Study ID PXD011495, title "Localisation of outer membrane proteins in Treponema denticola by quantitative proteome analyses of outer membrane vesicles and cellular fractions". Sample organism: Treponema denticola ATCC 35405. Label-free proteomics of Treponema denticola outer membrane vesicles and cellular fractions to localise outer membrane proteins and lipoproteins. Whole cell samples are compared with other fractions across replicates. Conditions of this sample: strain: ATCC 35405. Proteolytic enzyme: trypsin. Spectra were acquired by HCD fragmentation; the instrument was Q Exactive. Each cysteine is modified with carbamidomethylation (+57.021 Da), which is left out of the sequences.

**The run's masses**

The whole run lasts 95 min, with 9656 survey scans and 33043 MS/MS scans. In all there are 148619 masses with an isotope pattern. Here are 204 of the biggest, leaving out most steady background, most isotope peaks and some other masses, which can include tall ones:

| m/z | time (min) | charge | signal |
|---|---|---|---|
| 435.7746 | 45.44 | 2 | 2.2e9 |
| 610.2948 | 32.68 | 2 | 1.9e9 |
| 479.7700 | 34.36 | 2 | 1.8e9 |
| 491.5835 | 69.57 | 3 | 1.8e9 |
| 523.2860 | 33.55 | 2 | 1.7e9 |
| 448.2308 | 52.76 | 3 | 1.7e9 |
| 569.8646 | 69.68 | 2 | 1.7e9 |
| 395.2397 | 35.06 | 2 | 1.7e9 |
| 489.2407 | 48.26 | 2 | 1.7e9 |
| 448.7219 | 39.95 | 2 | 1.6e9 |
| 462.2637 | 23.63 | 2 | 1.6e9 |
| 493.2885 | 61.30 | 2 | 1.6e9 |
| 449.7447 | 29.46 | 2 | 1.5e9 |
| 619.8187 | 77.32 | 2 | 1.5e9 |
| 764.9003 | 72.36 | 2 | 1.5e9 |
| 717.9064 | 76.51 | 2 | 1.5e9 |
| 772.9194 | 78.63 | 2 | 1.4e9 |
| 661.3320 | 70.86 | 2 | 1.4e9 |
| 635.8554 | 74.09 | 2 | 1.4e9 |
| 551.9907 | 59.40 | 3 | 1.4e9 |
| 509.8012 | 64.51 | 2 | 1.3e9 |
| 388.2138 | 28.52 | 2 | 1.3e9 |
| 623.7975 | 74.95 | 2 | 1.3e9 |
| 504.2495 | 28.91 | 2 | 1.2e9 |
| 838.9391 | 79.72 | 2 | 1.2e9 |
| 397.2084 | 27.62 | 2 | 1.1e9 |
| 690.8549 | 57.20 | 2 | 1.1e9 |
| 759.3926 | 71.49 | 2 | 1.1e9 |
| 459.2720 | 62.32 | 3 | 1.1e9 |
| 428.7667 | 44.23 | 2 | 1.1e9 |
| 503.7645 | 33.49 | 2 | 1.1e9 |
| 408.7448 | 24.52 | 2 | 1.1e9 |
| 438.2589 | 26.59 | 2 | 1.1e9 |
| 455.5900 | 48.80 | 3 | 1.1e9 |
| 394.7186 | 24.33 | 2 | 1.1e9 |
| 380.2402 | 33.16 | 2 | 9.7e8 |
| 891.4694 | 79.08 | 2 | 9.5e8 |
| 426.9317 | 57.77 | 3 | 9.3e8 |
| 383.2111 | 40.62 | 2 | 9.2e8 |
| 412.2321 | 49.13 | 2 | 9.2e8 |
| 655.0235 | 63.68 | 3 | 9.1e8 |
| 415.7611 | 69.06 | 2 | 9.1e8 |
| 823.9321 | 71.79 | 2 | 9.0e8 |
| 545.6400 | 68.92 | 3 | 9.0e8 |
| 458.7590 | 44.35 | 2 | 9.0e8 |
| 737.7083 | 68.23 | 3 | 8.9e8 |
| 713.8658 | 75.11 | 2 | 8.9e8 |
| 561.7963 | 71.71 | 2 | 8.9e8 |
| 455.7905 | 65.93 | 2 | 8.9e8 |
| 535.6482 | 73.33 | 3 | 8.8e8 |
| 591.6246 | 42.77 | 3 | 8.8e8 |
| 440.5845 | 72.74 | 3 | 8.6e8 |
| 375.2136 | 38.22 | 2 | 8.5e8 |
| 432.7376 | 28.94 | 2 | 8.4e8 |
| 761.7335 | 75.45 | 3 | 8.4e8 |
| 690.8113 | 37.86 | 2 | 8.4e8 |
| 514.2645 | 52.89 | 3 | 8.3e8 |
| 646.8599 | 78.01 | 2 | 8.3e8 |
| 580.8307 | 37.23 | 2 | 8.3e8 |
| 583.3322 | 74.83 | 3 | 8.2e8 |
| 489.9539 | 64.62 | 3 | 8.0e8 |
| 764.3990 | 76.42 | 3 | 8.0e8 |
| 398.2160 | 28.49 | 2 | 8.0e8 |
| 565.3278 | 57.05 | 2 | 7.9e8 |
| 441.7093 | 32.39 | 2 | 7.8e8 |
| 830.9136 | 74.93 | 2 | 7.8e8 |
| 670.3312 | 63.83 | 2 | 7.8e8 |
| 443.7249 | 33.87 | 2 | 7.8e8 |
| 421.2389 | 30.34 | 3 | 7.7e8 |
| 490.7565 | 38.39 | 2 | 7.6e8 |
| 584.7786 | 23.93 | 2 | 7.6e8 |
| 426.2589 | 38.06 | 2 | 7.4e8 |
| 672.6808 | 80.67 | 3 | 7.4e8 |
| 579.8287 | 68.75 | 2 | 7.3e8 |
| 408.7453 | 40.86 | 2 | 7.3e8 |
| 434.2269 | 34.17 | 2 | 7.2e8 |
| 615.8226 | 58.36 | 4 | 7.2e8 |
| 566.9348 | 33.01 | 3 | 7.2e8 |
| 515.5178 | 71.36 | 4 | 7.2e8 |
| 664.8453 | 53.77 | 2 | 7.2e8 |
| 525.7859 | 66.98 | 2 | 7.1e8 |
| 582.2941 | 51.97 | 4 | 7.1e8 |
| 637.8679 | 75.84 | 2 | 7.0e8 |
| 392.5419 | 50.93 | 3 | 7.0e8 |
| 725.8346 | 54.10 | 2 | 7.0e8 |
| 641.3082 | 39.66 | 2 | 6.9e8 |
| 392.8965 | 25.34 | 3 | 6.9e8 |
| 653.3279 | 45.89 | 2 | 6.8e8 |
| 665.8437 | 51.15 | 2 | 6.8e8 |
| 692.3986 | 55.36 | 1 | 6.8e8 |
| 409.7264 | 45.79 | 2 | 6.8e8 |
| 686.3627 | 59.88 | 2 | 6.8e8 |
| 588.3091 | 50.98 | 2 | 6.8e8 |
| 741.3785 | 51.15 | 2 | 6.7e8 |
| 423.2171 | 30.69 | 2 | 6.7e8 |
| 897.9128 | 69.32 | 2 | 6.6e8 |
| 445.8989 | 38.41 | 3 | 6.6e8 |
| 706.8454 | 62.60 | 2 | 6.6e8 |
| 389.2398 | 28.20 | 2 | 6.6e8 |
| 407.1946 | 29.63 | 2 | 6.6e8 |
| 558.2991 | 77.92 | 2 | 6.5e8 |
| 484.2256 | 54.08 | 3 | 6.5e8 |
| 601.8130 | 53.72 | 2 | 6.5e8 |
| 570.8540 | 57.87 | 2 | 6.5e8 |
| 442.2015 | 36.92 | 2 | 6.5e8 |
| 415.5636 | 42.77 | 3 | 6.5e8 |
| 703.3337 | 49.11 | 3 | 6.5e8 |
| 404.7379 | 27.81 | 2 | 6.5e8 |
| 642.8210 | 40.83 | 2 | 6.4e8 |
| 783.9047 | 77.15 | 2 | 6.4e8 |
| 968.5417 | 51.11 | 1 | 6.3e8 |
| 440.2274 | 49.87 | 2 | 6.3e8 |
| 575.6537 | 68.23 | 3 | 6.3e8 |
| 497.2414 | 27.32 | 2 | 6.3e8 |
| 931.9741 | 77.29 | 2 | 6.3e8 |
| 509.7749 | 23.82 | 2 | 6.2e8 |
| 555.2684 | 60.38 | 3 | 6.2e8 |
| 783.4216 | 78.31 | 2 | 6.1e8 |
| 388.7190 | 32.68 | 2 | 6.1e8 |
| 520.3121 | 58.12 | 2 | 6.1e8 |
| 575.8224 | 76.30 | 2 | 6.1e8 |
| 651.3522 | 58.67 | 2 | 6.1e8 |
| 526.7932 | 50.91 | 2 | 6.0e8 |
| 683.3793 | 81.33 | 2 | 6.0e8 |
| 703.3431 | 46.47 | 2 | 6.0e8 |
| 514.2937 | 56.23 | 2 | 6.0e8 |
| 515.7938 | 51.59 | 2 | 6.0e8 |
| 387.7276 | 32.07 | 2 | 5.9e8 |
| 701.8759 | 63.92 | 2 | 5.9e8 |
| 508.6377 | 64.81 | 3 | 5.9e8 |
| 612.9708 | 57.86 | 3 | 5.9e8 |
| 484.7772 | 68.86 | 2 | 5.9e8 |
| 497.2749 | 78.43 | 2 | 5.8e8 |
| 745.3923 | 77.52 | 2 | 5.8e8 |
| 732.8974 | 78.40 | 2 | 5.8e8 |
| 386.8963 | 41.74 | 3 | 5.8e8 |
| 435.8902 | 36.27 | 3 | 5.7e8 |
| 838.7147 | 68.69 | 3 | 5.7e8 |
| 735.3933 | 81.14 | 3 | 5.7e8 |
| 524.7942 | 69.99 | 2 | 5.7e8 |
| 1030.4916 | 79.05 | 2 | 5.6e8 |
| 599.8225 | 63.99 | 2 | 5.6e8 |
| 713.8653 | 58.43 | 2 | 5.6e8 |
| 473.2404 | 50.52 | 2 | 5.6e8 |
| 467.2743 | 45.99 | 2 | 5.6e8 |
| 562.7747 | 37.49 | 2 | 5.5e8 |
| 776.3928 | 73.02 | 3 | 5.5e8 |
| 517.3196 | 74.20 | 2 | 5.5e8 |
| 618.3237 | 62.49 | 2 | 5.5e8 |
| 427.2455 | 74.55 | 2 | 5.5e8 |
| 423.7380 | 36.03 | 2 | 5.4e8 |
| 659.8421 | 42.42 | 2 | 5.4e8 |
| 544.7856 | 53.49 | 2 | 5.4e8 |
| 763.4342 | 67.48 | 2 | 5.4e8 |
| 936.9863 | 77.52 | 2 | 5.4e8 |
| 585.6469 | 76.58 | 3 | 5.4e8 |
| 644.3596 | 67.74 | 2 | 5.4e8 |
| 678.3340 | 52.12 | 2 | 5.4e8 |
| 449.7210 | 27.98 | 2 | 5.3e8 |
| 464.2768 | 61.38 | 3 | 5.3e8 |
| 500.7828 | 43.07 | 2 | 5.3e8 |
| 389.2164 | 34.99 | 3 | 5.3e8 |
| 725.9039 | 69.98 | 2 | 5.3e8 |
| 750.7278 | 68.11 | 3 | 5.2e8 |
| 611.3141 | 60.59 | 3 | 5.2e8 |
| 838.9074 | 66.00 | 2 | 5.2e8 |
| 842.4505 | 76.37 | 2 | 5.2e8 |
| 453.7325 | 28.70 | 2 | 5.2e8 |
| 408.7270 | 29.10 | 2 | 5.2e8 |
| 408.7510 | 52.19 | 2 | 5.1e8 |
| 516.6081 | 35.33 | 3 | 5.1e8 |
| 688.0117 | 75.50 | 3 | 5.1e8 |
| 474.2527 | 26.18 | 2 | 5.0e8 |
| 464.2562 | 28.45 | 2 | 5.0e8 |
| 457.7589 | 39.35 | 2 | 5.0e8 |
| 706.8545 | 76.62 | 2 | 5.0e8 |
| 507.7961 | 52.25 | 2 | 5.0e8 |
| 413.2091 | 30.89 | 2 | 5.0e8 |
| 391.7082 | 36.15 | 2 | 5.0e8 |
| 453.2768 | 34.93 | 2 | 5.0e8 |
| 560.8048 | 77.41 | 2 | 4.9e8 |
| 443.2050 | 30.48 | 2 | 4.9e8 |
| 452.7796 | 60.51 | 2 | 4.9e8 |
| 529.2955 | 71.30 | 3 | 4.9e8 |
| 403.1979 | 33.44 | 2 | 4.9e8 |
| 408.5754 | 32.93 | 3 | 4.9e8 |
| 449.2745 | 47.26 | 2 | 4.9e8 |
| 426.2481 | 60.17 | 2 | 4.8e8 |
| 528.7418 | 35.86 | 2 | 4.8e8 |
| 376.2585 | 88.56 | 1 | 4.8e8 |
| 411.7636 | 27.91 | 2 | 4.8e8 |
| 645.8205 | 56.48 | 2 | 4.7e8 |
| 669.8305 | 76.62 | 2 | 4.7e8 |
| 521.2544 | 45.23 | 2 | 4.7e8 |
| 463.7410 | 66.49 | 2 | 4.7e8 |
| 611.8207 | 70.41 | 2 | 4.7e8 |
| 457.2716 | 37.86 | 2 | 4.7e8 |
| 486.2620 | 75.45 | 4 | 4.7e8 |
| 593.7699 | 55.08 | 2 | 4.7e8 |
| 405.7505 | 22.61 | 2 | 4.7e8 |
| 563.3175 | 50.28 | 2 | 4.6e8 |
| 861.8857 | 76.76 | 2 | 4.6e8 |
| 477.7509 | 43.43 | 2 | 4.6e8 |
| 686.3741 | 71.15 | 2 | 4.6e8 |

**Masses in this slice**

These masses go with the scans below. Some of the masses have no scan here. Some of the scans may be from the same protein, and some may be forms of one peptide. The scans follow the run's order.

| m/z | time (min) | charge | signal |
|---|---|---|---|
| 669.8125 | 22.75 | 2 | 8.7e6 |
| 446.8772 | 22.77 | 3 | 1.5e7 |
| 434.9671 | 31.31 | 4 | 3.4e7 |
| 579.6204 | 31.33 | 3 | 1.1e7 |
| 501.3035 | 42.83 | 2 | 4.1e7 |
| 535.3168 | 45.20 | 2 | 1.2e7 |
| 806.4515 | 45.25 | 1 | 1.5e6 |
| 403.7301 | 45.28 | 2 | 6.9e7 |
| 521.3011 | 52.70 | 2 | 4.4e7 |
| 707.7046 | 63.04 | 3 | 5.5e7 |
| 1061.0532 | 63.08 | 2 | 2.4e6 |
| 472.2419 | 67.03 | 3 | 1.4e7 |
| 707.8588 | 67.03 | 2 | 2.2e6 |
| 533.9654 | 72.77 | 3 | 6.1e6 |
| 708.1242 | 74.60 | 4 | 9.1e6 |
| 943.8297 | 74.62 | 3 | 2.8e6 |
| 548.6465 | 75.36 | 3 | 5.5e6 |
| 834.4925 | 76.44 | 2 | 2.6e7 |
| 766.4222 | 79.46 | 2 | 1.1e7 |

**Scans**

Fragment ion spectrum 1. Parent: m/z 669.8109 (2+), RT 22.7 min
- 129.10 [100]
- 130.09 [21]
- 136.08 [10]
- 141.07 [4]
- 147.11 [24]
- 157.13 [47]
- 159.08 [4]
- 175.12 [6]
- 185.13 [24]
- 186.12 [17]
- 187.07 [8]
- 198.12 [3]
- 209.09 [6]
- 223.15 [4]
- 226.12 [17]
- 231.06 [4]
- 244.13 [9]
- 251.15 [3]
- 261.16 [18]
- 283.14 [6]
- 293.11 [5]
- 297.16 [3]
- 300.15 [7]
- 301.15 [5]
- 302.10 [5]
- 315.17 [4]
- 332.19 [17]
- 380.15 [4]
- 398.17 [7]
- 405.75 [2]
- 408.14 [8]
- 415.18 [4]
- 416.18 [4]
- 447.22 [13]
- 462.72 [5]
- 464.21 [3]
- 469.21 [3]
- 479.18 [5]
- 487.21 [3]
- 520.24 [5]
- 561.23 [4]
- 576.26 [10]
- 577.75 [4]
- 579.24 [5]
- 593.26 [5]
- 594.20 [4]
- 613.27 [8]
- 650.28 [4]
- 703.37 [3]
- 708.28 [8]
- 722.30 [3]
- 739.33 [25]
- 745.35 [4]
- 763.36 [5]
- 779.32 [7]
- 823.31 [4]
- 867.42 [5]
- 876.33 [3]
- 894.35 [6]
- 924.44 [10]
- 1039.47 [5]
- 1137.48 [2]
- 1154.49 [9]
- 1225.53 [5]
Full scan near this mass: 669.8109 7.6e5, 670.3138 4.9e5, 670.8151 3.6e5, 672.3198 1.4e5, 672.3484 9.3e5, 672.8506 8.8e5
Best candidate: LADDGKYEDANK
Confidence in the match: 0.99
Protein: Protein-export membrane protein SecF (secF, Q73PW5)
Peak assignments:
  129.10 y1-H2O
  157.13 a2
  739.33 y6
  185.13 b2
  147.11 y1
  130.09 y1-NH3
  261.16 y2
  186.12 int. GK
  332.19 y3
  447.22 y4
  924.44 y8
  136.08 immonium Y
  576.26 y5
  244.13 y2-NH3
  1154.49 y10
  187.07 int. AD
  408.14 int. YED
  613.27 y11^2
  300.15 b3
  520.24 y9^2
  301.15 int. DGK
  302.10 int. ADD
  462.72 y8^2
  293.11 int. YE
  1039.47 y9
  479.18 int. YEDA
  867.42 y7
  1225.53 y11
  763.36 b7
  745.35 b7-H2O
  577.75 y10^2
  159.08 int. AD-CO
  315.17 y3-NH3
  416.18 int. DDGK
  415.18 b4
  231.06 int. DD
  722.30 y6-NH3
  464.21 int. DGKY
  1137.48 y10-NH3

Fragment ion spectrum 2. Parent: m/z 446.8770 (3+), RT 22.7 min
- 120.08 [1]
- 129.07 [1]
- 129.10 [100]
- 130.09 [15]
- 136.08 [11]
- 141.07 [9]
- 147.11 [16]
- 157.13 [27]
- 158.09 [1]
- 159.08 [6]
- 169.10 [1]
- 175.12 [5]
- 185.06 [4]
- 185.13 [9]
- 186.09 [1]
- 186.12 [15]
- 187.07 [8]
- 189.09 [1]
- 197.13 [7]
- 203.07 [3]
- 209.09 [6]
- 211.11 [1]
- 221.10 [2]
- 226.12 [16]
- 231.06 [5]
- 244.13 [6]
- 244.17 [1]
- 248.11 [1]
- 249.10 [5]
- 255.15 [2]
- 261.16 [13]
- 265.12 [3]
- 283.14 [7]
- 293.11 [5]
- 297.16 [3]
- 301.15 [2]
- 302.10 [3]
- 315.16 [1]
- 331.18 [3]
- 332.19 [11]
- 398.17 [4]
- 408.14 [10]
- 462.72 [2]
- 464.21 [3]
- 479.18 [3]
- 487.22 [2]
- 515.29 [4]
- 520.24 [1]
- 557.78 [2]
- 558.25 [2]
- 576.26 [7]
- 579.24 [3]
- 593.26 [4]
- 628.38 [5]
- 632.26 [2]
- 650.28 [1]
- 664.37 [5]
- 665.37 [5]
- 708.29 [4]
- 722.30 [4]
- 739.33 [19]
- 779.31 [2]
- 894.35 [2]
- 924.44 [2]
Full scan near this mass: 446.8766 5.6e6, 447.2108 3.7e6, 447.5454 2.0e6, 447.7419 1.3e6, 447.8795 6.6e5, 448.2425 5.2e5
Same neutral mass as scan 1, at another charge and at about the same time. Shared peaks include scan 1's y1, y2, y3, y5, y6, y8, y8^2 and y9^2.
Best candidate: LADDGKYEDANK
Confidence in the match: 0.99
Protein: Protein-export membrane protein SecF (secF, Q73PW5)
Peak assignments:
  129.10 y1-H2O
  157.13 a2
  739.33 y6
  147.11 y1
  130.09 y1-NH3
  261.16 y2
  332.19 y3
  136.08 immonium Y
  408.14 int. YED
  185.13 b2
  576.26 y5
  244.13 y2-NH3
  722.30 y6-NH3
  479.18 int. YEDA
  302.10 int. ADD
  464.21 int. DGKY
  924.44 y8
  558.25 y5-H2O
  301.15 int. DGK
  462.72 y8^2
  315.16 y3-NH3
  520.24 y9^2

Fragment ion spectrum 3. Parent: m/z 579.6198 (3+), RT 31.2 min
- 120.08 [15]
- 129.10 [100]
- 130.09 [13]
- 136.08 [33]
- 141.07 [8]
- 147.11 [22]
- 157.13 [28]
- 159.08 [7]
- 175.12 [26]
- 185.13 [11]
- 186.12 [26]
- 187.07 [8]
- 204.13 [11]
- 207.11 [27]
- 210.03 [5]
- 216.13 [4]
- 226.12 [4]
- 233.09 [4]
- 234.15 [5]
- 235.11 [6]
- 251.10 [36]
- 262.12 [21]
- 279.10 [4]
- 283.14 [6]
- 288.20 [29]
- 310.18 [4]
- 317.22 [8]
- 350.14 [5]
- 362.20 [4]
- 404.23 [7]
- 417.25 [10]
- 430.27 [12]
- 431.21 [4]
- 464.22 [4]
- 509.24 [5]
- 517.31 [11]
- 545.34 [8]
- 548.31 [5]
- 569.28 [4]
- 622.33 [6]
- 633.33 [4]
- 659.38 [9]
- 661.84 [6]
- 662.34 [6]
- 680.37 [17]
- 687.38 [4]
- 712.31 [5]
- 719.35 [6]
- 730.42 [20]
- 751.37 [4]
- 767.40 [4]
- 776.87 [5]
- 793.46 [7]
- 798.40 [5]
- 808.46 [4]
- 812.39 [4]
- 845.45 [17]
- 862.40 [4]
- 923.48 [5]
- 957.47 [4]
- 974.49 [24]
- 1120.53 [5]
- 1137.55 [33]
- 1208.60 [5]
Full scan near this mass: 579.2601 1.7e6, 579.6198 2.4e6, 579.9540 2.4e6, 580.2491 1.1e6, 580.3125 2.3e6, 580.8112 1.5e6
Compared with scan 2, this peptide measures about 398.23 Da heavier. The peaks in common include that scan's b2. Shifted by that mass: that scan's y1 to 545.34 (y4 here), y2 to 659.38 (y5 here), y3 to 730.42 (y6 here), y5 to 974.49 (y8 here), y6 to 1137.55 (y9 here).
Best candidate: LADDGKYEDANKELR
Confidence in the match: 0.99
Protein: Protein-export membrane protein SecF (secF, Q73PW5)
Peak assignments:
  1137.55 y9
  136.08 immonium Y
  288.20 y2
  157.13 a2
  175.12 y1
  974.49 y8
  730.42 y6
  845.45 y7
  185.13 b2
  417.25 y3
  659.38 y5
  545.34 y4
  662.34 y11^2 M+1
  719.35 y12^2
  661.84 y11^2
  1120.53 y9-NH3
  776.87 y13^2
  957.47 y8-NH3
  812.39 y14^2
  569.28 y9^2
  464.22 int. DGKY
  633.33 y10^2

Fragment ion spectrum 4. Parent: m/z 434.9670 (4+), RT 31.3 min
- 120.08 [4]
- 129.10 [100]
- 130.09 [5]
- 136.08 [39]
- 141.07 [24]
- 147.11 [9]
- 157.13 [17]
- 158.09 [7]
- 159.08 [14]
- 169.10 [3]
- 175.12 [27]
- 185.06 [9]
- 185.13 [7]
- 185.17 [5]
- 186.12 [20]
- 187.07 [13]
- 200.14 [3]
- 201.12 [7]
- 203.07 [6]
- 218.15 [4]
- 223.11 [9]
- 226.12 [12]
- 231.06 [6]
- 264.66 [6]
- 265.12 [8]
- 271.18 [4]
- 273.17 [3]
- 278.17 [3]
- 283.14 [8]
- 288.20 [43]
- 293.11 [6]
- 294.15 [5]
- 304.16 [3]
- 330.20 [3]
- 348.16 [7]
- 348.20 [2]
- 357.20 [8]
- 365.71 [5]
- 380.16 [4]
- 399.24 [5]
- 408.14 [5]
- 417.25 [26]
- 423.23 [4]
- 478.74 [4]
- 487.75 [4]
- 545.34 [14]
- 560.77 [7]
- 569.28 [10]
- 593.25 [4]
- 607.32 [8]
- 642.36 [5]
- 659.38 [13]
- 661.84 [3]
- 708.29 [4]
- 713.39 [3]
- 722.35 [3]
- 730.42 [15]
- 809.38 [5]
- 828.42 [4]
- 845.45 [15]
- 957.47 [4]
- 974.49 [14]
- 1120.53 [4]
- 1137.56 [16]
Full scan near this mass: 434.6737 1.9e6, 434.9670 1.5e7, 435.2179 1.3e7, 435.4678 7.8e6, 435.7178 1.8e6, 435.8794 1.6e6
The same neutral mass as scan 3, at another charge and at about the same time. The peaks in common include scan 3's y4, y5, y6, y7, y8, y9, y9^2 and y11^2.
Best candidate: LADDGKYEDANKELR
Confidence in the match: 0.99
Protein: Protein-export membrane protein SecF (secF, Q73PW5)
Peak assignments:
  288.20 y2
  136.08 immonium Y
  175.12 y1
  417.25 y3
  186.12 int. GK
  157.13 a2
  1137.56 y9
  730.42 y6
  845.45 y7
  545.34 y4
  159.08 int. AD-CO
  974.49 y8
  659.38 y5
  187.07 int. AD
  569.28 y9^2
  265.12 int. YE-CO
  357.20 y6-NH3^2
  560.77 y9-NH3^2
  185.13 b2
  158.09 y1-NH3
  293.11 int. YE
  231.06 int. DD
  203.07 int. DD-CO
  264.66 y4-NH3^2
  365.71 y6^2
  408.14 int. YED
  399.24 y3-H2O
  642.36 y5-NH3
  478.74 y8-H2O^2
  271.18 y2-NH3
  423.23 y7^2
  487.75 y8^2
  1120.53 y9-NH3
  828.42 y7-NH3
  957.47 y8-NH3
  713.39 y6-NH3
  330.20 y5^2
  273.17 y4^2
  661.84 y11^2

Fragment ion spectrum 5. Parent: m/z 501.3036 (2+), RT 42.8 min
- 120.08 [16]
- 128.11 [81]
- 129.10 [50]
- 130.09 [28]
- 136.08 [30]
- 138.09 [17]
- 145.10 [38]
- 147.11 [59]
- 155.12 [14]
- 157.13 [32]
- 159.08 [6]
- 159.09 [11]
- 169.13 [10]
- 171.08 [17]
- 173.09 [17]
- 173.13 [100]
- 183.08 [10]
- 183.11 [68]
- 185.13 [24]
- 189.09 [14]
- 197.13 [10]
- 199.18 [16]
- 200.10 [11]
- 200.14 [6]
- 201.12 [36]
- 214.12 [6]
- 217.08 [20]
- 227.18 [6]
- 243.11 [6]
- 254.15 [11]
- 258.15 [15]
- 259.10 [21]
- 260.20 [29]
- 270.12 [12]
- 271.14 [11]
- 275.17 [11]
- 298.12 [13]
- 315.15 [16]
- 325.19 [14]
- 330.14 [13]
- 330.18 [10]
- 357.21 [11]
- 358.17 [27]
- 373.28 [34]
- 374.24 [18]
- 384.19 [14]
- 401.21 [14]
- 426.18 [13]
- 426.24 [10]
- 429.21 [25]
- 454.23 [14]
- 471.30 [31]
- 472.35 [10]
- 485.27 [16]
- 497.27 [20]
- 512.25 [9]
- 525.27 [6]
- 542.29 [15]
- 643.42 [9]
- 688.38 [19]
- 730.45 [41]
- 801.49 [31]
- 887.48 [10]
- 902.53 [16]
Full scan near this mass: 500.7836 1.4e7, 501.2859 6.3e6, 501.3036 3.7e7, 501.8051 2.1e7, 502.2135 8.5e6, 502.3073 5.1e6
Best candidate: VTASGNVLLK
Confidence in the match: 0.99
Protein: Protein-export membrane protein SecF (secF, Q73PW5)
Peak assignments:
  173.13 a2
  183.11 b2-H2O
  147.11 y1
  129.10 y1-H2O
  730.45 y7
  201.12 b2
  373.28 y3
  801.49 y8
  260.20 y2
  130.09 y1-NH3
  358.17 int. SGNV
  259.10 int. SGN
  902.53 y9
  330.14 int. ASGN
  254.15 b3-H2O
  357.21 y7-NH3^2
  271.14 int. GNV
  472.35 y4

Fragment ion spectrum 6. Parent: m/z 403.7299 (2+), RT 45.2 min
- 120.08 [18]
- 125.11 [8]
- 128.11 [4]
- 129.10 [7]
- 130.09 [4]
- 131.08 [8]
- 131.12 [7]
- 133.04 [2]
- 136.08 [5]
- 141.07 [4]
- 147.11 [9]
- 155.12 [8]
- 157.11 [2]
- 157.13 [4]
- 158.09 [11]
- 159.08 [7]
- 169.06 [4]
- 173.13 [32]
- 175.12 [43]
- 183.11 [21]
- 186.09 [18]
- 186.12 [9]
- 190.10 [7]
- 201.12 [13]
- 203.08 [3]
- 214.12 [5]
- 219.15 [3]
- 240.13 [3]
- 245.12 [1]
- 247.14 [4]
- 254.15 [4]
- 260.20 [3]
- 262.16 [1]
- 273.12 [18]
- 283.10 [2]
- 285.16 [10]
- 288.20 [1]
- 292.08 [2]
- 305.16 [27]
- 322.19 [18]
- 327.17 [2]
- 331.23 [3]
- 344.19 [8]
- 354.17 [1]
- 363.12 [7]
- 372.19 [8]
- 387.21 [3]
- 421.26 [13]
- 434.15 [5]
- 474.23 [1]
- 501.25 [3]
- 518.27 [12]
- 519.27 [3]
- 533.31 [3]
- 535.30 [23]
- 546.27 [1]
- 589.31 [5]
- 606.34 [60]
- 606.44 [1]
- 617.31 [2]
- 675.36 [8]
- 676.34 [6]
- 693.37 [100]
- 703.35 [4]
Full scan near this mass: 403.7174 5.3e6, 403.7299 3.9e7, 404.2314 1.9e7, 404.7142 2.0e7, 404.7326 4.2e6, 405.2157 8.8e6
Best candidate: LSANVFR
Confidence in the match: 0.99
Protein: Protein-export membrane protein SecF (secF, Q73PW5)
Peak assignments:
  693.37 y6
  606.34 y5
  175.12 y1
  173.13 a2
  305.16 y2-NH3
  535.30 y4
  183.11 b2-H2O
  186.09 int. AN
  322.19 y2
  120.08 immonium F
  273.12 int. SAN
  421.26 y3
  201.12 b2
  518.27 y4-NH3
  158.09 y1-NH3
  285.16 int. ANV
  186.12 int. NV-CO
  131.08 int. SA-CO
  372.19 int. SANV
  675.36 y6-H2O
  159.08 int. SA
  676.34 y6-NH3
  589.31 y5-NH3
  214.12 int. NV
  247.14 int. VF
  254.15 b3-H2O
  141.07 int. SA-H2O
  219.15 int. VF-CO
  157.11 y1-H2O

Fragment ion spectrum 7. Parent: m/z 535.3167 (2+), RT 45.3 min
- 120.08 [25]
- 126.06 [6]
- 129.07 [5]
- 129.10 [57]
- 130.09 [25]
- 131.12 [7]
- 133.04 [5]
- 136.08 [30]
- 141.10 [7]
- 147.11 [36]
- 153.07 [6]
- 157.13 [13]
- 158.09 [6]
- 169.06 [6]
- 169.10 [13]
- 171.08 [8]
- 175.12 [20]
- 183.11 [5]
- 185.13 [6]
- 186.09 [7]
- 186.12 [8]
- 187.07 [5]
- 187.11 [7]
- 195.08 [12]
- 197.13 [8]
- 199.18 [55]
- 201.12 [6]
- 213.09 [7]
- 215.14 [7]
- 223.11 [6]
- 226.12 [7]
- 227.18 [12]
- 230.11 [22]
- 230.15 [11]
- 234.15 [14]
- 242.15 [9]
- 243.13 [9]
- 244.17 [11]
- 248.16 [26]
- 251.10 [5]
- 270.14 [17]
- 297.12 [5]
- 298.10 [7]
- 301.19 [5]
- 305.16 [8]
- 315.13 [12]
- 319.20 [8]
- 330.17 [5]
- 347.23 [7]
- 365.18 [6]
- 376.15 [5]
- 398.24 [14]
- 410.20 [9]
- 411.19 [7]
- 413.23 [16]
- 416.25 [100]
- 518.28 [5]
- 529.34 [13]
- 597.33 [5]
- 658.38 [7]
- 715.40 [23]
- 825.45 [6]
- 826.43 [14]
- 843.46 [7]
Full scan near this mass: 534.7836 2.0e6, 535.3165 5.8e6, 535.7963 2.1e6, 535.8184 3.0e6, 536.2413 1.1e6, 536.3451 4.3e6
Best candidate: ILQGELPATK
Confidence in the match: 0.99
Protein: Flagellar motor switch protein FliG (TDE_1285, Q73N70)
Peak assignments:
  416.25 y4
  129.10 y1-H2O
  199.18 a2
  147.11 y1
  248.16 y2
  130.09 y1-NH3
  715.40 y7
  270.14 int. PAT
  413.23 y8-H2O^2
  826.43 y8-NH3
  398.24 y4-H2O
  169.10 int. PA
  529.34 y5
  315.13 int. QGE
  227.18 b2
  230.15 y2-H2O
  242.15 int. LQ
  243.13 int. EL
  319.20 y3
  141.10 int. PA-CO
  215.14 int. EL-CO
  658.38 y6
  843.46 y8
  186.09 int. QG
  169.06 int. GE-H2O
  158.09 int. QG-CO
  825.45 y8-H2O
  297.12 int. QGE-H2O
  187.07 int. GE
  301.19 y3-H2O

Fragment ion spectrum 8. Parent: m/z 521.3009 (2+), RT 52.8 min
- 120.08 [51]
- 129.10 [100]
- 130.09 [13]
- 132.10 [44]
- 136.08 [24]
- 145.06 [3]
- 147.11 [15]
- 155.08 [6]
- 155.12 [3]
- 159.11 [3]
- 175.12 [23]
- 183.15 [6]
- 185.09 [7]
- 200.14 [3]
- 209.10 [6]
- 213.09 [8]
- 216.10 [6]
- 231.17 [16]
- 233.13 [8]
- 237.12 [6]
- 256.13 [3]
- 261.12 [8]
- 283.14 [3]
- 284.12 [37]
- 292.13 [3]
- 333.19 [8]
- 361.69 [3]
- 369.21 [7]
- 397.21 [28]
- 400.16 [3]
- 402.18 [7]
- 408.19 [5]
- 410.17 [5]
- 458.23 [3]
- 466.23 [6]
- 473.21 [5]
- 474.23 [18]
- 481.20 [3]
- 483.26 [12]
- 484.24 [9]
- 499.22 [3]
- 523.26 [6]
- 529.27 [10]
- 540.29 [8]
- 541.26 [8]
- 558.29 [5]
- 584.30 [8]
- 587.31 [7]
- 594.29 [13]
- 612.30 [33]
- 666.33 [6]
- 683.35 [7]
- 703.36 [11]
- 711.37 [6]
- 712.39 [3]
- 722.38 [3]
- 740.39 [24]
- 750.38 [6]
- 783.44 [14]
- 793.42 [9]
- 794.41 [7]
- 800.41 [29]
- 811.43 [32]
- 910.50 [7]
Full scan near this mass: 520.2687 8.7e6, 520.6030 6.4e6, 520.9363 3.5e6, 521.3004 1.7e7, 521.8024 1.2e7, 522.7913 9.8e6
Best candidate: KAPGELSGAVI
Confidence in the match: 0.85
Alternative assignments: other (confidence 0.15)
Protein: Protein-export membrane protein SecF (secF, Q73PW5)
Peak assignments:
  132.10 y1
  284.12 int. PGE
  811.43 b9
  397.21 int. PGEL
  740.39 b8
  231.17 y2
  783.44 a9
  483.26 b5
  793.42 b9-H2O
  484.24 int. PGELS
  541.26 int. PGELSG
  333.19 b7-H2O^2
  233.13 b5-H2O^2
  910.50 b10
  466.23 b5-NH3
  216.10 int. SGA
  722.38 b8-H2O
  200.14 b2
  361.69 b8-H2O^2

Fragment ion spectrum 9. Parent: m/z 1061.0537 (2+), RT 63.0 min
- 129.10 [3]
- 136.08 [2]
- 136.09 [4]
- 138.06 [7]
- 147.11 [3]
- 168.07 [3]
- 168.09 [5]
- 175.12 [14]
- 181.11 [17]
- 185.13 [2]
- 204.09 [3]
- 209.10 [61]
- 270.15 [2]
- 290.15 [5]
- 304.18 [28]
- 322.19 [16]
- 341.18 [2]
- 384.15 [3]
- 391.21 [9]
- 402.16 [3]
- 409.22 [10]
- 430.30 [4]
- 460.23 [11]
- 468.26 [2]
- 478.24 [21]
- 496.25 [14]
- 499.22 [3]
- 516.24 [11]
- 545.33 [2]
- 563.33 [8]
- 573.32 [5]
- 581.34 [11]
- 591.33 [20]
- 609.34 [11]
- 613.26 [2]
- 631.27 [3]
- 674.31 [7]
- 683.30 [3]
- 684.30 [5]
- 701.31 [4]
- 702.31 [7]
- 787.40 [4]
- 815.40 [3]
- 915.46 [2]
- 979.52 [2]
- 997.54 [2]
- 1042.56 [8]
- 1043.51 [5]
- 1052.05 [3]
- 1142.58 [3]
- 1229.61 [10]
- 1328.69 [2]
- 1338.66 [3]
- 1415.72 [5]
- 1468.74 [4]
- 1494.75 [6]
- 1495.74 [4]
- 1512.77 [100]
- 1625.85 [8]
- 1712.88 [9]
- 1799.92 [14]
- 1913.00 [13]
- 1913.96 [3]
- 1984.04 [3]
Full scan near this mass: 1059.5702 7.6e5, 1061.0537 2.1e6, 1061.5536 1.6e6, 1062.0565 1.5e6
Best candidate: HALSSIPSVSVQQLGTPEDR
Confidence in the match: 0.99
Protein: Protein-export membrane protein SecF (secF, Q73PW5)
Peak assignments:
  1512.77 y14
  209.10 b2
  304.18 b3-H2O
  478.24 b5-H2O
  591.33 b6-H2O
  181.11 a2
  322.19 b3
  496.25 b5
  1799.92 y17
  175.12 y1
  1913.00 y18
  609.34 b6
  581.34 a6
  516.24 y4
  1229.61 y11
  409.22 b4
  391.21 b4-H2O
  1712.88 y16
  1625.85 y15
  674.31 y6
  1494.75 y14-H2O
  290.15 y2
  1415.72 y13
  1043.51 y9
  1495.74 y14-NH3
  787.40 y7
  1984.04 y19
  1052.05 prec-H2O^2
  1142.58 y10
  499.22 y4-NH3
  402.16 y3-NH3
  1328.69 y12
  915.46 y8
  185.13 int. AL
  979.52 b10
  468.26 a5

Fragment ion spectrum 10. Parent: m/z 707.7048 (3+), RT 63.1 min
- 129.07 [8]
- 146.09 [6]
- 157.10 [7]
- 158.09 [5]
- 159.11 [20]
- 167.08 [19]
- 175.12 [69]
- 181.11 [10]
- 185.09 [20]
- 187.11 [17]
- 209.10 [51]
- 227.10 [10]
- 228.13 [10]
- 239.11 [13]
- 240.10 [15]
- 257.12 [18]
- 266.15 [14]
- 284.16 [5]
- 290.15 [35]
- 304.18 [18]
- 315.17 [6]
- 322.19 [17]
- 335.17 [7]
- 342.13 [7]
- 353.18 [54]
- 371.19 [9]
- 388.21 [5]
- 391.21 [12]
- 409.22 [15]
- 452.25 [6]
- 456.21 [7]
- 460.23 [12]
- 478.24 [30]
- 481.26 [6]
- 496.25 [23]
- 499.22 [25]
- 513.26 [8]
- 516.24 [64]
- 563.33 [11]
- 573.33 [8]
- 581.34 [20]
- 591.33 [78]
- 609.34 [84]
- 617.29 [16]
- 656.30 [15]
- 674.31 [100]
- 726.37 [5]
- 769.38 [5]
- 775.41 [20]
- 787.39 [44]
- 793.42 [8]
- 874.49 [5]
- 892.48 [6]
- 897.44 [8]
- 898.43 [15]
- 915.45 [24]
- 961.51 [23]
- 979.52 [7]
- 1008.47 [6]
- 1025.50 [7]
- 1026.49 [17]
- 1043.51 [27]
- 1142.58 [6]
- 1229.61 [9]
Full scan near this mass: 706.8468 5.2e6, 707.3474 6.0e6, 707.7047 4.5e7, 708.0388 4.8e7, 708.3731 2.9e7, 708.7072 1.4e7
The same neutral mass as scan 9, in a different charge state and at about the same time. Recurring here: that scan's y2, y4, y6, y7, y8, y9, y10 and y11.
Best candidate: HALSSIPSVSVQQLGTPEDR
Confidence in the match: 0.99
Protein: Protein-export membrane protein SecF (secF, Q73PW5)
Peak assignments:
  674.31 y6
  609.34 b6
  591.33 b6-H2O
  175.12 y1
  516.24 y4
  209.10 b2
  787.39 y7
  290.15 y2
  478.24 b5-H2O
  1043.51 y9
  499.22 y4-NH3
  915.45 y8
  961.51 b10-H2O
  496.25 b5
  581.34 a6
  775.41 b8-H2O
  185.09 int. PS
  159.11 int. SV-CO
  167.08 int. PS-H2O
  257.12 int. QQ
  304.18 b3-H2O
  187.11 int. SV
  322.19 b3
  1026.49 y9-NH3
  617.29 y5
  898.43 y8-NH3
  409.22 b4
  656.30 y6-H2O
  266.15 int. PSV-H2O
  391.21 b4-H2O
  181.11 a2
  227.10 int. PE
  228.13 int. VQ
  1229.61 y11
  371.19 int. PSVS
  793.42 b8
  513.26 y9-H2O^2
  897.44 y8-H2O
  342.13 int. PED
  157.10 int. PS-CO
  979.52 b10
  1025.50 y9-H2O
  481.26 b10-H2O^2
  315.17 int. SVQ
  1142.58 y10
  892.48 b9
  874.49 b9-H2O
  284.16 int. PSV
  158.09 y1-NH3
  769.38 y7-H2O
  388.21 b8-H2O^2

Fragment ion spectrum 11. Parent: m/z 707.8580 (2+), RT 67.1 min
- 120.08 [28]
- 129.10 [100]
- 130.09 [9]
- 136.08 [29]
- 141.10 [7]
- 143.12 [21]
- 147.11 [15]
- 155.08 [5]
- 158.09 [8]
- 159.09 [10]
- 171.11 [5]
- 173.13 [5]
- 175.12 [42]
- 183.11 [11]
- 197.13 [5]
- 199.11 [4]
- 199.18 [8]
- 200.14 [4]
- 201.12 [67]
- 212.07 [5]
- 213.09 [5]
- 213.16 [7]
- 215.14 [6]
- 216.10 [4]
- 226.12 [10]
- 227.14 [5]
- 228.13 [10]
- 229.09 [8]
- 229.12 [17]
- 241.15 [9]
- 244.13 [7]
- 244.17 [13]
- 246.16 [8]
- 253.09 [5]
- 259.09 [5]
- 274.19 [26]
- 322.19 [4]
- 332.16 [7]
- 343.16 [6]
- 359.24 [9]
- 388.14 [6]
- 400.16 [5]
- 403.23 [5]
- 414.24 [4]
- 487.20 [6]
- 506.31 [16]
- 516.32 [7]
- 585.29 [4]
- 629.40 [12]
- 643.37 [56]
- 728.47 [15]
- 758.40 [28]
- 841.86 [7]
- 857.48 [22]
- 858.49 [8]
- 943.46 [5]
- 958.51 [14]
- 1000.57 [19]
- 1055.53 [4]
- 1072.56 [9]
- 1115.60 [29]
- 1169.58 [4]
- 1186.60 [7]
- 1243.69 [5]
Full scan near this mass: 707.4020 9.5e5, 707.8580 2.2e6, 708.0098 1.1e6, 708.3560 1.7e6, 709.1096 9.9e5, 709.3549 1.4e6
Best candidate: DLNNTVDHFLAR
Confidence in the match: 0.99
Protein: Flagellar motor switch protein FliG (TDE_1285, Q73N70)
Peak assignments:
  201.12 a2
  643.37 y5
  175.12 y1
  758.40 y6
  120.08 immonium F
  229.12 b2
  506.31 y4
  958.51 y8
  228.13 int. LN
  1072.56 y9
  359.24 y3
  246.16 y2
  229.09 int. NN
  158.09 y1-NH3
  1186.60 y10
  343.16 b3
  400.16 int. DHF
  253.09 int. DH
  1055.53 y9-NH3
  216.10 int. NT
  585.29 b10^2
  200.14 int. LN-CO

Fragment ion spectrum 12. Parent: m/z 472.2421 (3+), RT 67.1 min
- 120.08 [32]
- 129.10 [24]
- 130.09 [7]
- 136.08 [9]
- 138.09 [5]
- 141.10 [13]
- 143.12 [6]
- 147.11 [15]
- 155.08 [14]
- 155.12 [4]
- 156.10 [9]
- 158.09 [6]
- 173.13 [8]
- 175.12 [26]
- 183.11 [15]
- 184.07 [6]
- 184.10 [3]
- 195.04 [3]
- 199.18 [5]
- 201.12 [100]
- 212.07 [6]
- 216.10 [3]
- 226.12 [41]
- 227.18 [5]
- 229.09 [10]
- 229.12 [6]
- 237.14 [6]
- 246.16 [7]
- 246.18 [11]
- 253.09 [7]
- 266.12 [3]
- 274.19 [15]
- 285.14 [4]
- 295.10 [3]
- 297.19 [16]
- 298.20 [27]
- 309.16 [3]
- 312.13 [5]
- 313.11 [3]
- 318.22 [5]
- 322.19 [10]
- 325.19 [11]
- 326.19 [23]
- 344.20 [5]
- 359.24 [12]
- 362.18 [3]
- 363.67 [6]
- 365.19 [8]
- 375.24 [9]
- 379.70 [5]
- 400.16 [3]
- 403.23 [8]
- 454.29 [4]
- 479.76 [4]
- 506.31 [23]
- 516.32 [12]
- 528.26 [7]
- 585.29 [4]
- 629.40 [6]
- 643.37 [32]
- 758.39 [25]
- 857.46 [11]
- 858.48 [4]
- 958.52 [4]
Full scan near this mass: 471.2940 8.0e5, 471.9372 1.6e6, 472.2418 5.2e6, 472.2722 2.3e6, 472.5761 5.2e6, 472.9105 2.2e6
Same neutral mass as scan 11, at another charge and at about the same time. Recurring here: that scan's b10^2, y1, y2, y3, y4, y5, y6 and y8.
Best candidate: DLNNTVDHFLAR
Confidence in the match: 0.99
Protein: Flagellar motor switch protein FliG (TDE_1285, Q73N70)
Peak assignments:
  201.12 a2
  643.37 y5
  120.08 immonium F
  175.12 y1
  758.39 y6
  506.31 y4
  359.24 y3
  857.46 y7
  229.09 int. NN
  322.19 y5^2
  253.09 int. DH
  246.16 y2
  158.09 y1-NH3
  229.12 b2
  379.70 y6^2
  958.52 y8
  285.14 int. HF
  585.29 b10^2
  479.76 y8^2
  400.16 int. DHF
  216.10 int. NT

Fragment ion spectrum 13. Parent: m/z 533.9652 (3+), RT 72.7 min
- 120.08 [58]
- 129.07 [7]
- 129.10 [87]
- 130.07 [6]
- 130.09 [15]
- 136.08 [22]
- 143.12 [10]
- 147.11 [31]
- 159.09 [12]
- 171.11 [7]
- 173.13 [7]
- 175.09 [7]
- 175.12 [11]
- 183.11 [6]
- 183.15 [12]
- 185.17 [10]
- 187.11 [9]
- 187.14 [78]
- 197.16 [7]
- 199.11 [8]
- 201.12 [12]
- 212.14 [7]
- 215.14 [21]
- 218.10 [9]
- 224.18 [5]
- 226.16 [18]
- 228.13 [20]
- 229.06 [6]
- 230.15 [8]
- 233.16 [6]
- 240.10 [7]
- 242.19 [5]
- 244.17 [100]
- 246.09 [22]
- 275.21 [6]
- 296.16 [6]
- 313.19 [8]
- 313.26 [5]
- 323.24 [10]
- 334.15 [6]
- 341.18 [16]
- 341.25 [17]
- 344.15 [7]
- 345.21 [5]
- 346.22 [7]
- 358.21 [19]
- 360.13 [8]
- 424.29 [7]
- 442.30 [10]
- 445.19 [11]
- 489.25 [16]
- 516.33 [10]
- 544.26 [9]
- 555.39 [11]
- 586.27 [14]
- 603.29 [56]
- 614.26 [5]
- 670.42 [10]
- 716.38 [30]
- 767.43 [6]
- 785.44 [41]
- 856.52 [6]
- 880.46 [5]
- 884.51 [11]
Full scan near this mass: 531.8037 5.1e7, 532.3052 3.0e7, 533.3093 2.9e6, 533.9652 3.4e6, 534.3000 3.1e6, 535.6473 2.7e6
Best candidate: KLVTLDDVINMNPK
Confidence in the match: 0.99
Protein: Flagellar motor switch protein FliG (TDE_1285, Q73N70)
Peak assignments:
  244.17 y2
  129.10 y1-H2O
  187.14 int. TL-CO
  603.29 y5
  785.44 b7
  147.11 y1
  716.38 y6
  246.09 int. NM
  215.14 int. TL
  228.13 int. IN
  358.21 y3
  226.16 y2-H2O
  341.25 b3
  341.18 y3-NH3
  489.25 y4
  130.09 y1-NH3
  586.27 y5-NH3
  201.12 int. VT
  884.51 b8
  555.39 b5
  445.19 int. TLDD
  670.42 b6
  323.24 b3-H2O
  442.30 b4
  218.10 int. NM-CO
  360.13 int. NMN
  424.29 b4-H2O
  173.13 int. VT-CO
  344.15 int. LDD
  767.43 b7-H2O
  856.52 a8
  183.11 int. VT-H2O
  313.26 a3
  224.18 b2-H2O
  242.19 b2

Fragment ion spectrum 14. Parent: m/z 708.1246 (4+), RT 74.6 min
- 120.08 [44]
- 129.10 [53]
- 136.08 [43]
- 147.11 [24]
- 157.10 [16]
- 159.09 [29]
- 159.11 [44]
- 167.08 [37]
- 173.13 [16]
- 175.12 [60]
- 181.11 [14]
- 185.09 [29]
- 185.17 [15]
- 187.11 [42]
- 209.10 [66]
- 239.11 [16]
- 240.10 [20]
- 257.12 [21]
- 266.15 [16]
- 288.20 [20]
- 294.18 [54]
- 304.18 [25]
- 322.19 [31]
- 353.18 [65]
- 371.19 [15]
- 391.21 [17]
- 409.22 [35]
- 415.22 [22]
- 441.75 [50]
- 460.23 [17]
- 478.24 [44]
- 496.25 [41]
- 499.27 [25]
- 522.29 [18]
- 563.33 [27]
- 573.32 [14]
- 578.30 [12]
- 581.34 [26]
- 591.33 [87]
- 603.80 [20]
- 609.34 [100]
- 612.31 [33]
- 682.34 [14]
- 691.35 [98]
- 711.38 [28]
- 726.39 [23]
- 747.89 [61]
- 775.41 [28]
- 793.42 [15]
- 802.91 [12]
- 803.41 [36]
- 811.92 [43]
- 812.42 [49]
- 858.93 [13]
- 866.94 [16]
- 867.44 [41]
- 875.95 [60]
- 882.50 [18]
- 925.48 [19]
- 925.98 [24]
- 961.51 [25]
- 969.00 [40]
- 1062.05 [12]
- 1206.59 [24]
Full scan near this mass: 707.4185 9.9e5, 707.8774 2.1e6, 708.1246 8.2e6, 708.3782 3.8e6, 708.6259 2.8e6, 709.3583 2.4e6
Best candidate: HALSSIPSVSVQQLGTPEDRYFQIR picked at isotope +1
Confidence in the match: 0.99
Protein: Protein-export membrane protein SecF (secF, Q73PW5)
Peak assignments:
  609.34 b6
  691.35 y11^2
  591.33 b6-H2O
  209.10 b2
  747.89 y12^2
  175.12 y1
  875.95 y14^2
  441.75 y6^2
  812.42 y13^2 M+1
  478.24 b5-H2O
  120.08 immonium F
  159.11 int. SV-CO
  136.08 immonium Y
  811.92 y13^2
  187.11 int. SV
  496.25 b5
  867.44 y14-NH3^2
  969.00 y16^2
  167.08 int. PS-H2O
  803.41 y13-NH3^2
  612.31 y9^2
  322.19 b3
  185.09 int. PS
  775.41 b8-H2O
  563.33 y4
  581.34 a6
  499.27 y7^2
  961.51 b10-H2O
  304.18 b3-H2O
  1206.59 y9-NH3
  925.98 y15^2 M+1
  726.39 y5
  257.12 int. QQ
  288.20 y2
  603.80 y9-NH3^2
  925.48 y15^2
  882.50 y6
  391.21 b4-H2O
  866.94 y14-H2O^2
  157.10 int. PS-CO
  371.19 int. PSVS
  793.42 b8
  181.11 a2
  682.34 y11-H2O^2
  1062.05 y18^2
  802.91 y13-H2O^2

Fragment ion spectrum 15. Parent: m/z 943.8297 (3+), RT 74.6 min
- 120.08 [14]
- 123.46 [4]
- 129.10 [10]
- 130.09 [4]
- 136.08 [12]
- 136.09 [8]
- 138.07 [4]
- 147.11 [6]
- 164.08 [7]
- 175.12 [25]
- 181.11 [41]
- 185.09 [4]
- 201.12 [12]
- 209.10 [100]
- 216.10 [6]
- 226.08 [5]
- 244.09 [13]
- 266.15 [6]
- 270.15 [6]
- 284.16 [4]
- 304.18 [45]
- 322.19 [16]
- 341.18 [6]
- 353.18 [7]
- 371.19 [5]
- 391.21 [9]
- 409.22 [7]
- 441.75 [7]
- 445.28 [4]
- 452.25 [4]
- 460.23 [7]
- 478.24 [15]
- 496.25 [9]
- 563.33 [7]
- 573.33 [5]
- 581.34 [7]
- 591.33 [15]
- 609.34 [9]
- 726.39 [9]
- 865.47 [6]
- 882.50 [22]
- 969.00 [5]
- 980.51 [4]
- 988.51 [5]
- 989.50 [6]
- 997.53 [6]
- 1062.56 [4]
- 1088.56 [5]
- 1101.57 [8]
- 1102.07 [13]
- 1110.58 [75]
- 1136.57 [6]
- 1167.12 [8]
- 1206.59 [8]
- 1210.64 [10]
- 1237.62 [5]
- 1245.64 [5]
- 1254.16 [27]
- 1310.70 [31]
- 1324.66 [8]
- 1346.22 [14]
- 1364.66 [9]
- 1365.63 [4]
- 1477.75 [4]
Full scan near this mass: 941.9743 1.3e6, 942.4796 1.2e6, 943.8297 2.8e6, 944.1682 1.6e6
Best candidate: HALSSIPSVSVQQLGTPEDRYFQIR picked at isotope +1
Confidence in the match: 0.99
Protein: Protein-export membrane protein SecF (secF, Q73PW5)
Peak assignments:
  209.10 b2
  1110.58 y19^2
  304.18 b3-H2O
  181.11 a2
  1310.70 y23^2
  1254.16 y22^2
  175.12 y1
  882.50 y6
  322.19 b3
  591.33 b6-H2O
  478.24 b5-H2O
  1346.22 y24^2
  120.08 immonium F
  1102.07 y19-NH3^2
  201.12 int. LS
  136.08 immonium Y
  1210.64 y21^2
  391.21 b4-H2O
  1364.66 y11-NH3
  496.25 b5
  609.34 b6
  726.39 y5
  1206.59 y9-NH3
  1324.66 y10
  1167.12 y20^2
  1101.57 y19-H2O^2
  581.34 a6
  563.33 y4
  409.22 b4
  441.75 y6^2
  865.47 y6-NH3
  266.15 int. PSV-H2O
  997.53 y7
  1245.64 y22-NH3^2
  969.00 y16^2
  371.19 int. PSVS
  284.16 int. PSV
  1477.75 y12-NH3
  980.51 y7-NH3
  185.09 int. PS

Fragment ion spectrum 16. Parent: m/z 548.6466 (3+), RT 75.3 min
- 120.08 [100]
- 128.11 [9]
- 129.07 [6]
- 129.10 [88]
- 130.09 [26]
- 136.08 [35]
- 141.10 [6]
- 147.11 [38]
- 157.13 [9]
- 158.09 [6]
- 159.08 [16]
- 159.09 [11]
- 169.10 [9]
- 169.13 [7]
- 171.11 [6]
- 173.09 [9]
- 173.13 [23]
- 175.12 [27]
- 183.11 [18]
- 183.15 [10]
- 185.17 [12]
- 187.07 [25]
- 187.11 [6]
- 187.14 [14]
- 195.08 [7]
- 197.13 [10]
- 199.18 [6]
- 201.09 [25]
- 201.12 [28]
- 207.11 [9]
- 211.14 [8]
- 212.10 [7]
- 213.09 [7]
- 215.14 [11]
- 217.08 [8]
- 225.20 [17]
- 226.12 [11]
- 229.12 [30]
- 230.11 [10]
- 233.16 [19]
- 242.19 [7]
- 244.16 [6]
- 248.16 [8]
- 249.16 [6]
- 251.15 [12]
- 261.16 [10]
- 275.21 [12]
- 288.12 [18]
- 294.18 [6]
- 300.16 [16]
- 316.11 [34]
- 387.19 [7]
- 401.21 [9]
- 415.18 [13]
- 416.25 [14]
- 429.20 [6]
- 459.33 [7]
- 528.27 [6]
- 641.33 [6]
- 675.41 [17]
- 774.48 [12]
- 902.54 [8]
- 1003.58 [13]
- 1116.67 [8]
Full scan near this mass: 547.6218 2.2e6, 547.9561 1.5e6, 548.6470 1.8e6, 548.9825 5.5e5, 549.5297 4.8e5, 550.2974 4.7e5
Best candidate: IDAEVLTQVSEALKK
Confidence in the match: 0.99
Protein: Flagellar motor switch protein FliG (TDE_1285, Q73N70)
Peak assignments:
  129.10 y1-H2O
  147.11 y1
  316.11 int. DAE
  229.12 b2
  201.12 a2
  130.09 y1-NH3
  288.12 int. SEA
  675.41 y6
  300.16 b3
  1003.58 y9
  415.18 int. DAEV
  275.21 y2
  774.48 y7
  401.21 a4
  1116.67 y10
  902.54 y8
  387.19 int. VSEA
  459.33 y4
  528.27 b5
  429.20 b4

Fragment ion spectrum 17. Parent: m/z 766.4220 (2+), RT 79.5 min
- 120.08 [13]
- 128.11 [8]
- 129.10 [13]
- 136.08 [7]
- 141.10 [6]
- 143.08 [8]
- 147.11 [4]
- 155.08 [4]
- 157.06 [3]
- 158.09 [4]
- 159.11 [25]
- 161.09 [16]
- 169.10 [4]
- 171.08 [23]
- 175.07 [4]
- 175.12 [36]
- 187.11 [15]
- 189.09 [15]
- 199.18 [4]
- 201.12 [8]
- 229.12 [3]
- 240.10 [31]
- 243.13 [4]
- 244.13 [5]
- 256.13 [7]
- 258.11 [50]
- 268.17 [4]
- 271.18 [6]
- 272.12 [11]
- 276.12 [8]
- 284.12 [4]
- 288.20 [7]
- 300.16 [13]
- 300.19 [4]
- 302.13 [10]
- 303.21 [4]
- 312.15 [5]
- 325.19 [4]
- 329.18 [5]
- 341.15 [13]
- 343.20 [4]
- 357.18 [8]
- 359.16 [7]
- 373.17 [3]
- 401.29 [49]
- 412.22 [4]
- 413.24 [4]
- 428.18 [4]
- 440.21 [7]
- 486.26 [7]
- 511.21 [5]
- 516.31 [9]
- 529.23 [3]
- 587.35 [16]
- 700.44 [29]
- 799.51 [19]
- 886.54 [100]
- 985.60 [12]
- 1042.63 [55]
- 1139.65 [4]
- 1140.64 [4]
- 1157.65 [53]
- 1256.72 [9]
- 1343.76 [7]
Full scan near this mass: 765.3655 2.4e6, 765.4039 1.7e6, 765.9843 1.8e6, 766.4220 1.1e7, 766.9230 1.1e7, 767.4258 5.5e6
Best candidate: TSSVDGVSVLADILR
Confidence in the match: 0.99
Protein: Flagellar motor switch protein FliG (TDE_1285, Q73N70)
Peak assignments:
  886.54 y8
  1042.63 y10
  1157.65 y11
  258.11 b3-H2O
  401.29 y3
  175.12 y1
  700.44 y6
  159.11 int. SV-CO
  171.08 b2-H2O
  799.51 y7
  161.09 a2
  587.35 y5
  189.09 b2
  187.11 int. SV
  300.16 int. LAD
  985.60 y9
  272.12 int. VDG
  302.13 int. SVD
  1256.72 y12
  516.31 y4
  276.12 b3
  201.12 int. DI-CO
  357.18 b4-H2O
  1343.76 y13
  288.20 y2
  359.16 int. SVDG
  271.18 y2-NH3
  244.13 int. GVS
  158.09 y1-NH3
  1140.64 y11-H2O M+1
  284.12 int. SVD-H2O
  1139.65 y11-H2O
  413.24 int. LADI
  300.19 int. SVL
  175.07 int. SS
  343.20 int. GVSV
  169.10 int. SV-H2O
  229.12 int. DI
  157.06 int. SS-H2O
  529.23 b6-H2O

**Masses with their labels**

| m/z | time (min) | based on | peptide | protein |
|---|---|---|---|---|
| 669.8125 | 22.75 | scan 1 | LADDGKYEDANK | secF |
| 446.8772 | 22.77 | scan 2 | LADDGKYEDANK | secF |
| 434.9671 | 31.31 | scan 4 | LADDGKYEDANKELR | secF |
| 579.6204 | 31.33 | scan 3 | LADDGKYEDANKELR | secF |
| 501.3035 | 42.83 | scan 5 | VTASGNVLLK | secF |
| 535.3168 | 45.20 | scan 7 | ILQGELPATK | Flagellar motor switch protein FliG (Q73N70) |
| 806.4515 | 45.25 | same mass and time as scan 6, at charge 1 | LSANVFR | secF |
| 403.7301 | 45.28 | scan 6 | LSANVFR | secF |
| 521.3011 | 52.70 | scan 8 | KAPGELSGAVI | secF |
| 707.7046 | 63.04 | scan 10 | HALSSIPSVSVQQLGTPEDR | secF |
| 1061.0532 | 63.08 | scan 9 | HALSSIPSVSVQQLGTPEDR | secF |
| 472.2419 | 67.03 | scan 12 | DLNNTVDHFLAR | Flagellar motor switch protein FliG (Q73N70) |
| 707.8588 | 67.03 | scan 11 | DLNNTVDHFLAR | Flagellar motor switch protein FliG (Q73N70) |
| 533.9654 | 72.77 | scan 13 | KLVTLDDVINMNPK | Flagellar motor switch protein FliG (Q73N70) |
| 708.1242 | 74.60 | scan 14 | HALSSIPSVSVQQLGTPEDRYFQIR picked at isotope +1 | secF |
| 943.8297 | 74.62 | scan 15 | HALSSIPSVSVQQLGTPEDRYFQIR picked at isotope +1 | secF |
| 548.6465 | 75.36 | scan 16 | IDAEVLTQVSEALKK | Flagellar motor switch protein FliG (Q73N70) |
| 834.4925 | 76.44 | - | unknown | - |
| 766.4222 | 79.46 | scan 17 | TSSVDGVSVLADILR | Flagellar motor switch protein FliG (Q73N70) |

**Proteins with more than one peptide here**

- Scans 1, 2, 3, 4, 5, 6, 8, 9, 10, 14 and 15: 7 peptides of Protein-export membrane protein SecF (secF, Q73PW5). These scans cover residues 115-124, 136-142, 160-199 and 403-413 of its 413 residues.
- Scans 7, 11, 12, 13, 16 and 17: 5 peptides of Flagellar motor switch protein FliG (TDE_1285, Q73N70). These scans cover residues 141-150, 188-202, 212-226, 254-267 and 322-333 of its 355 residues.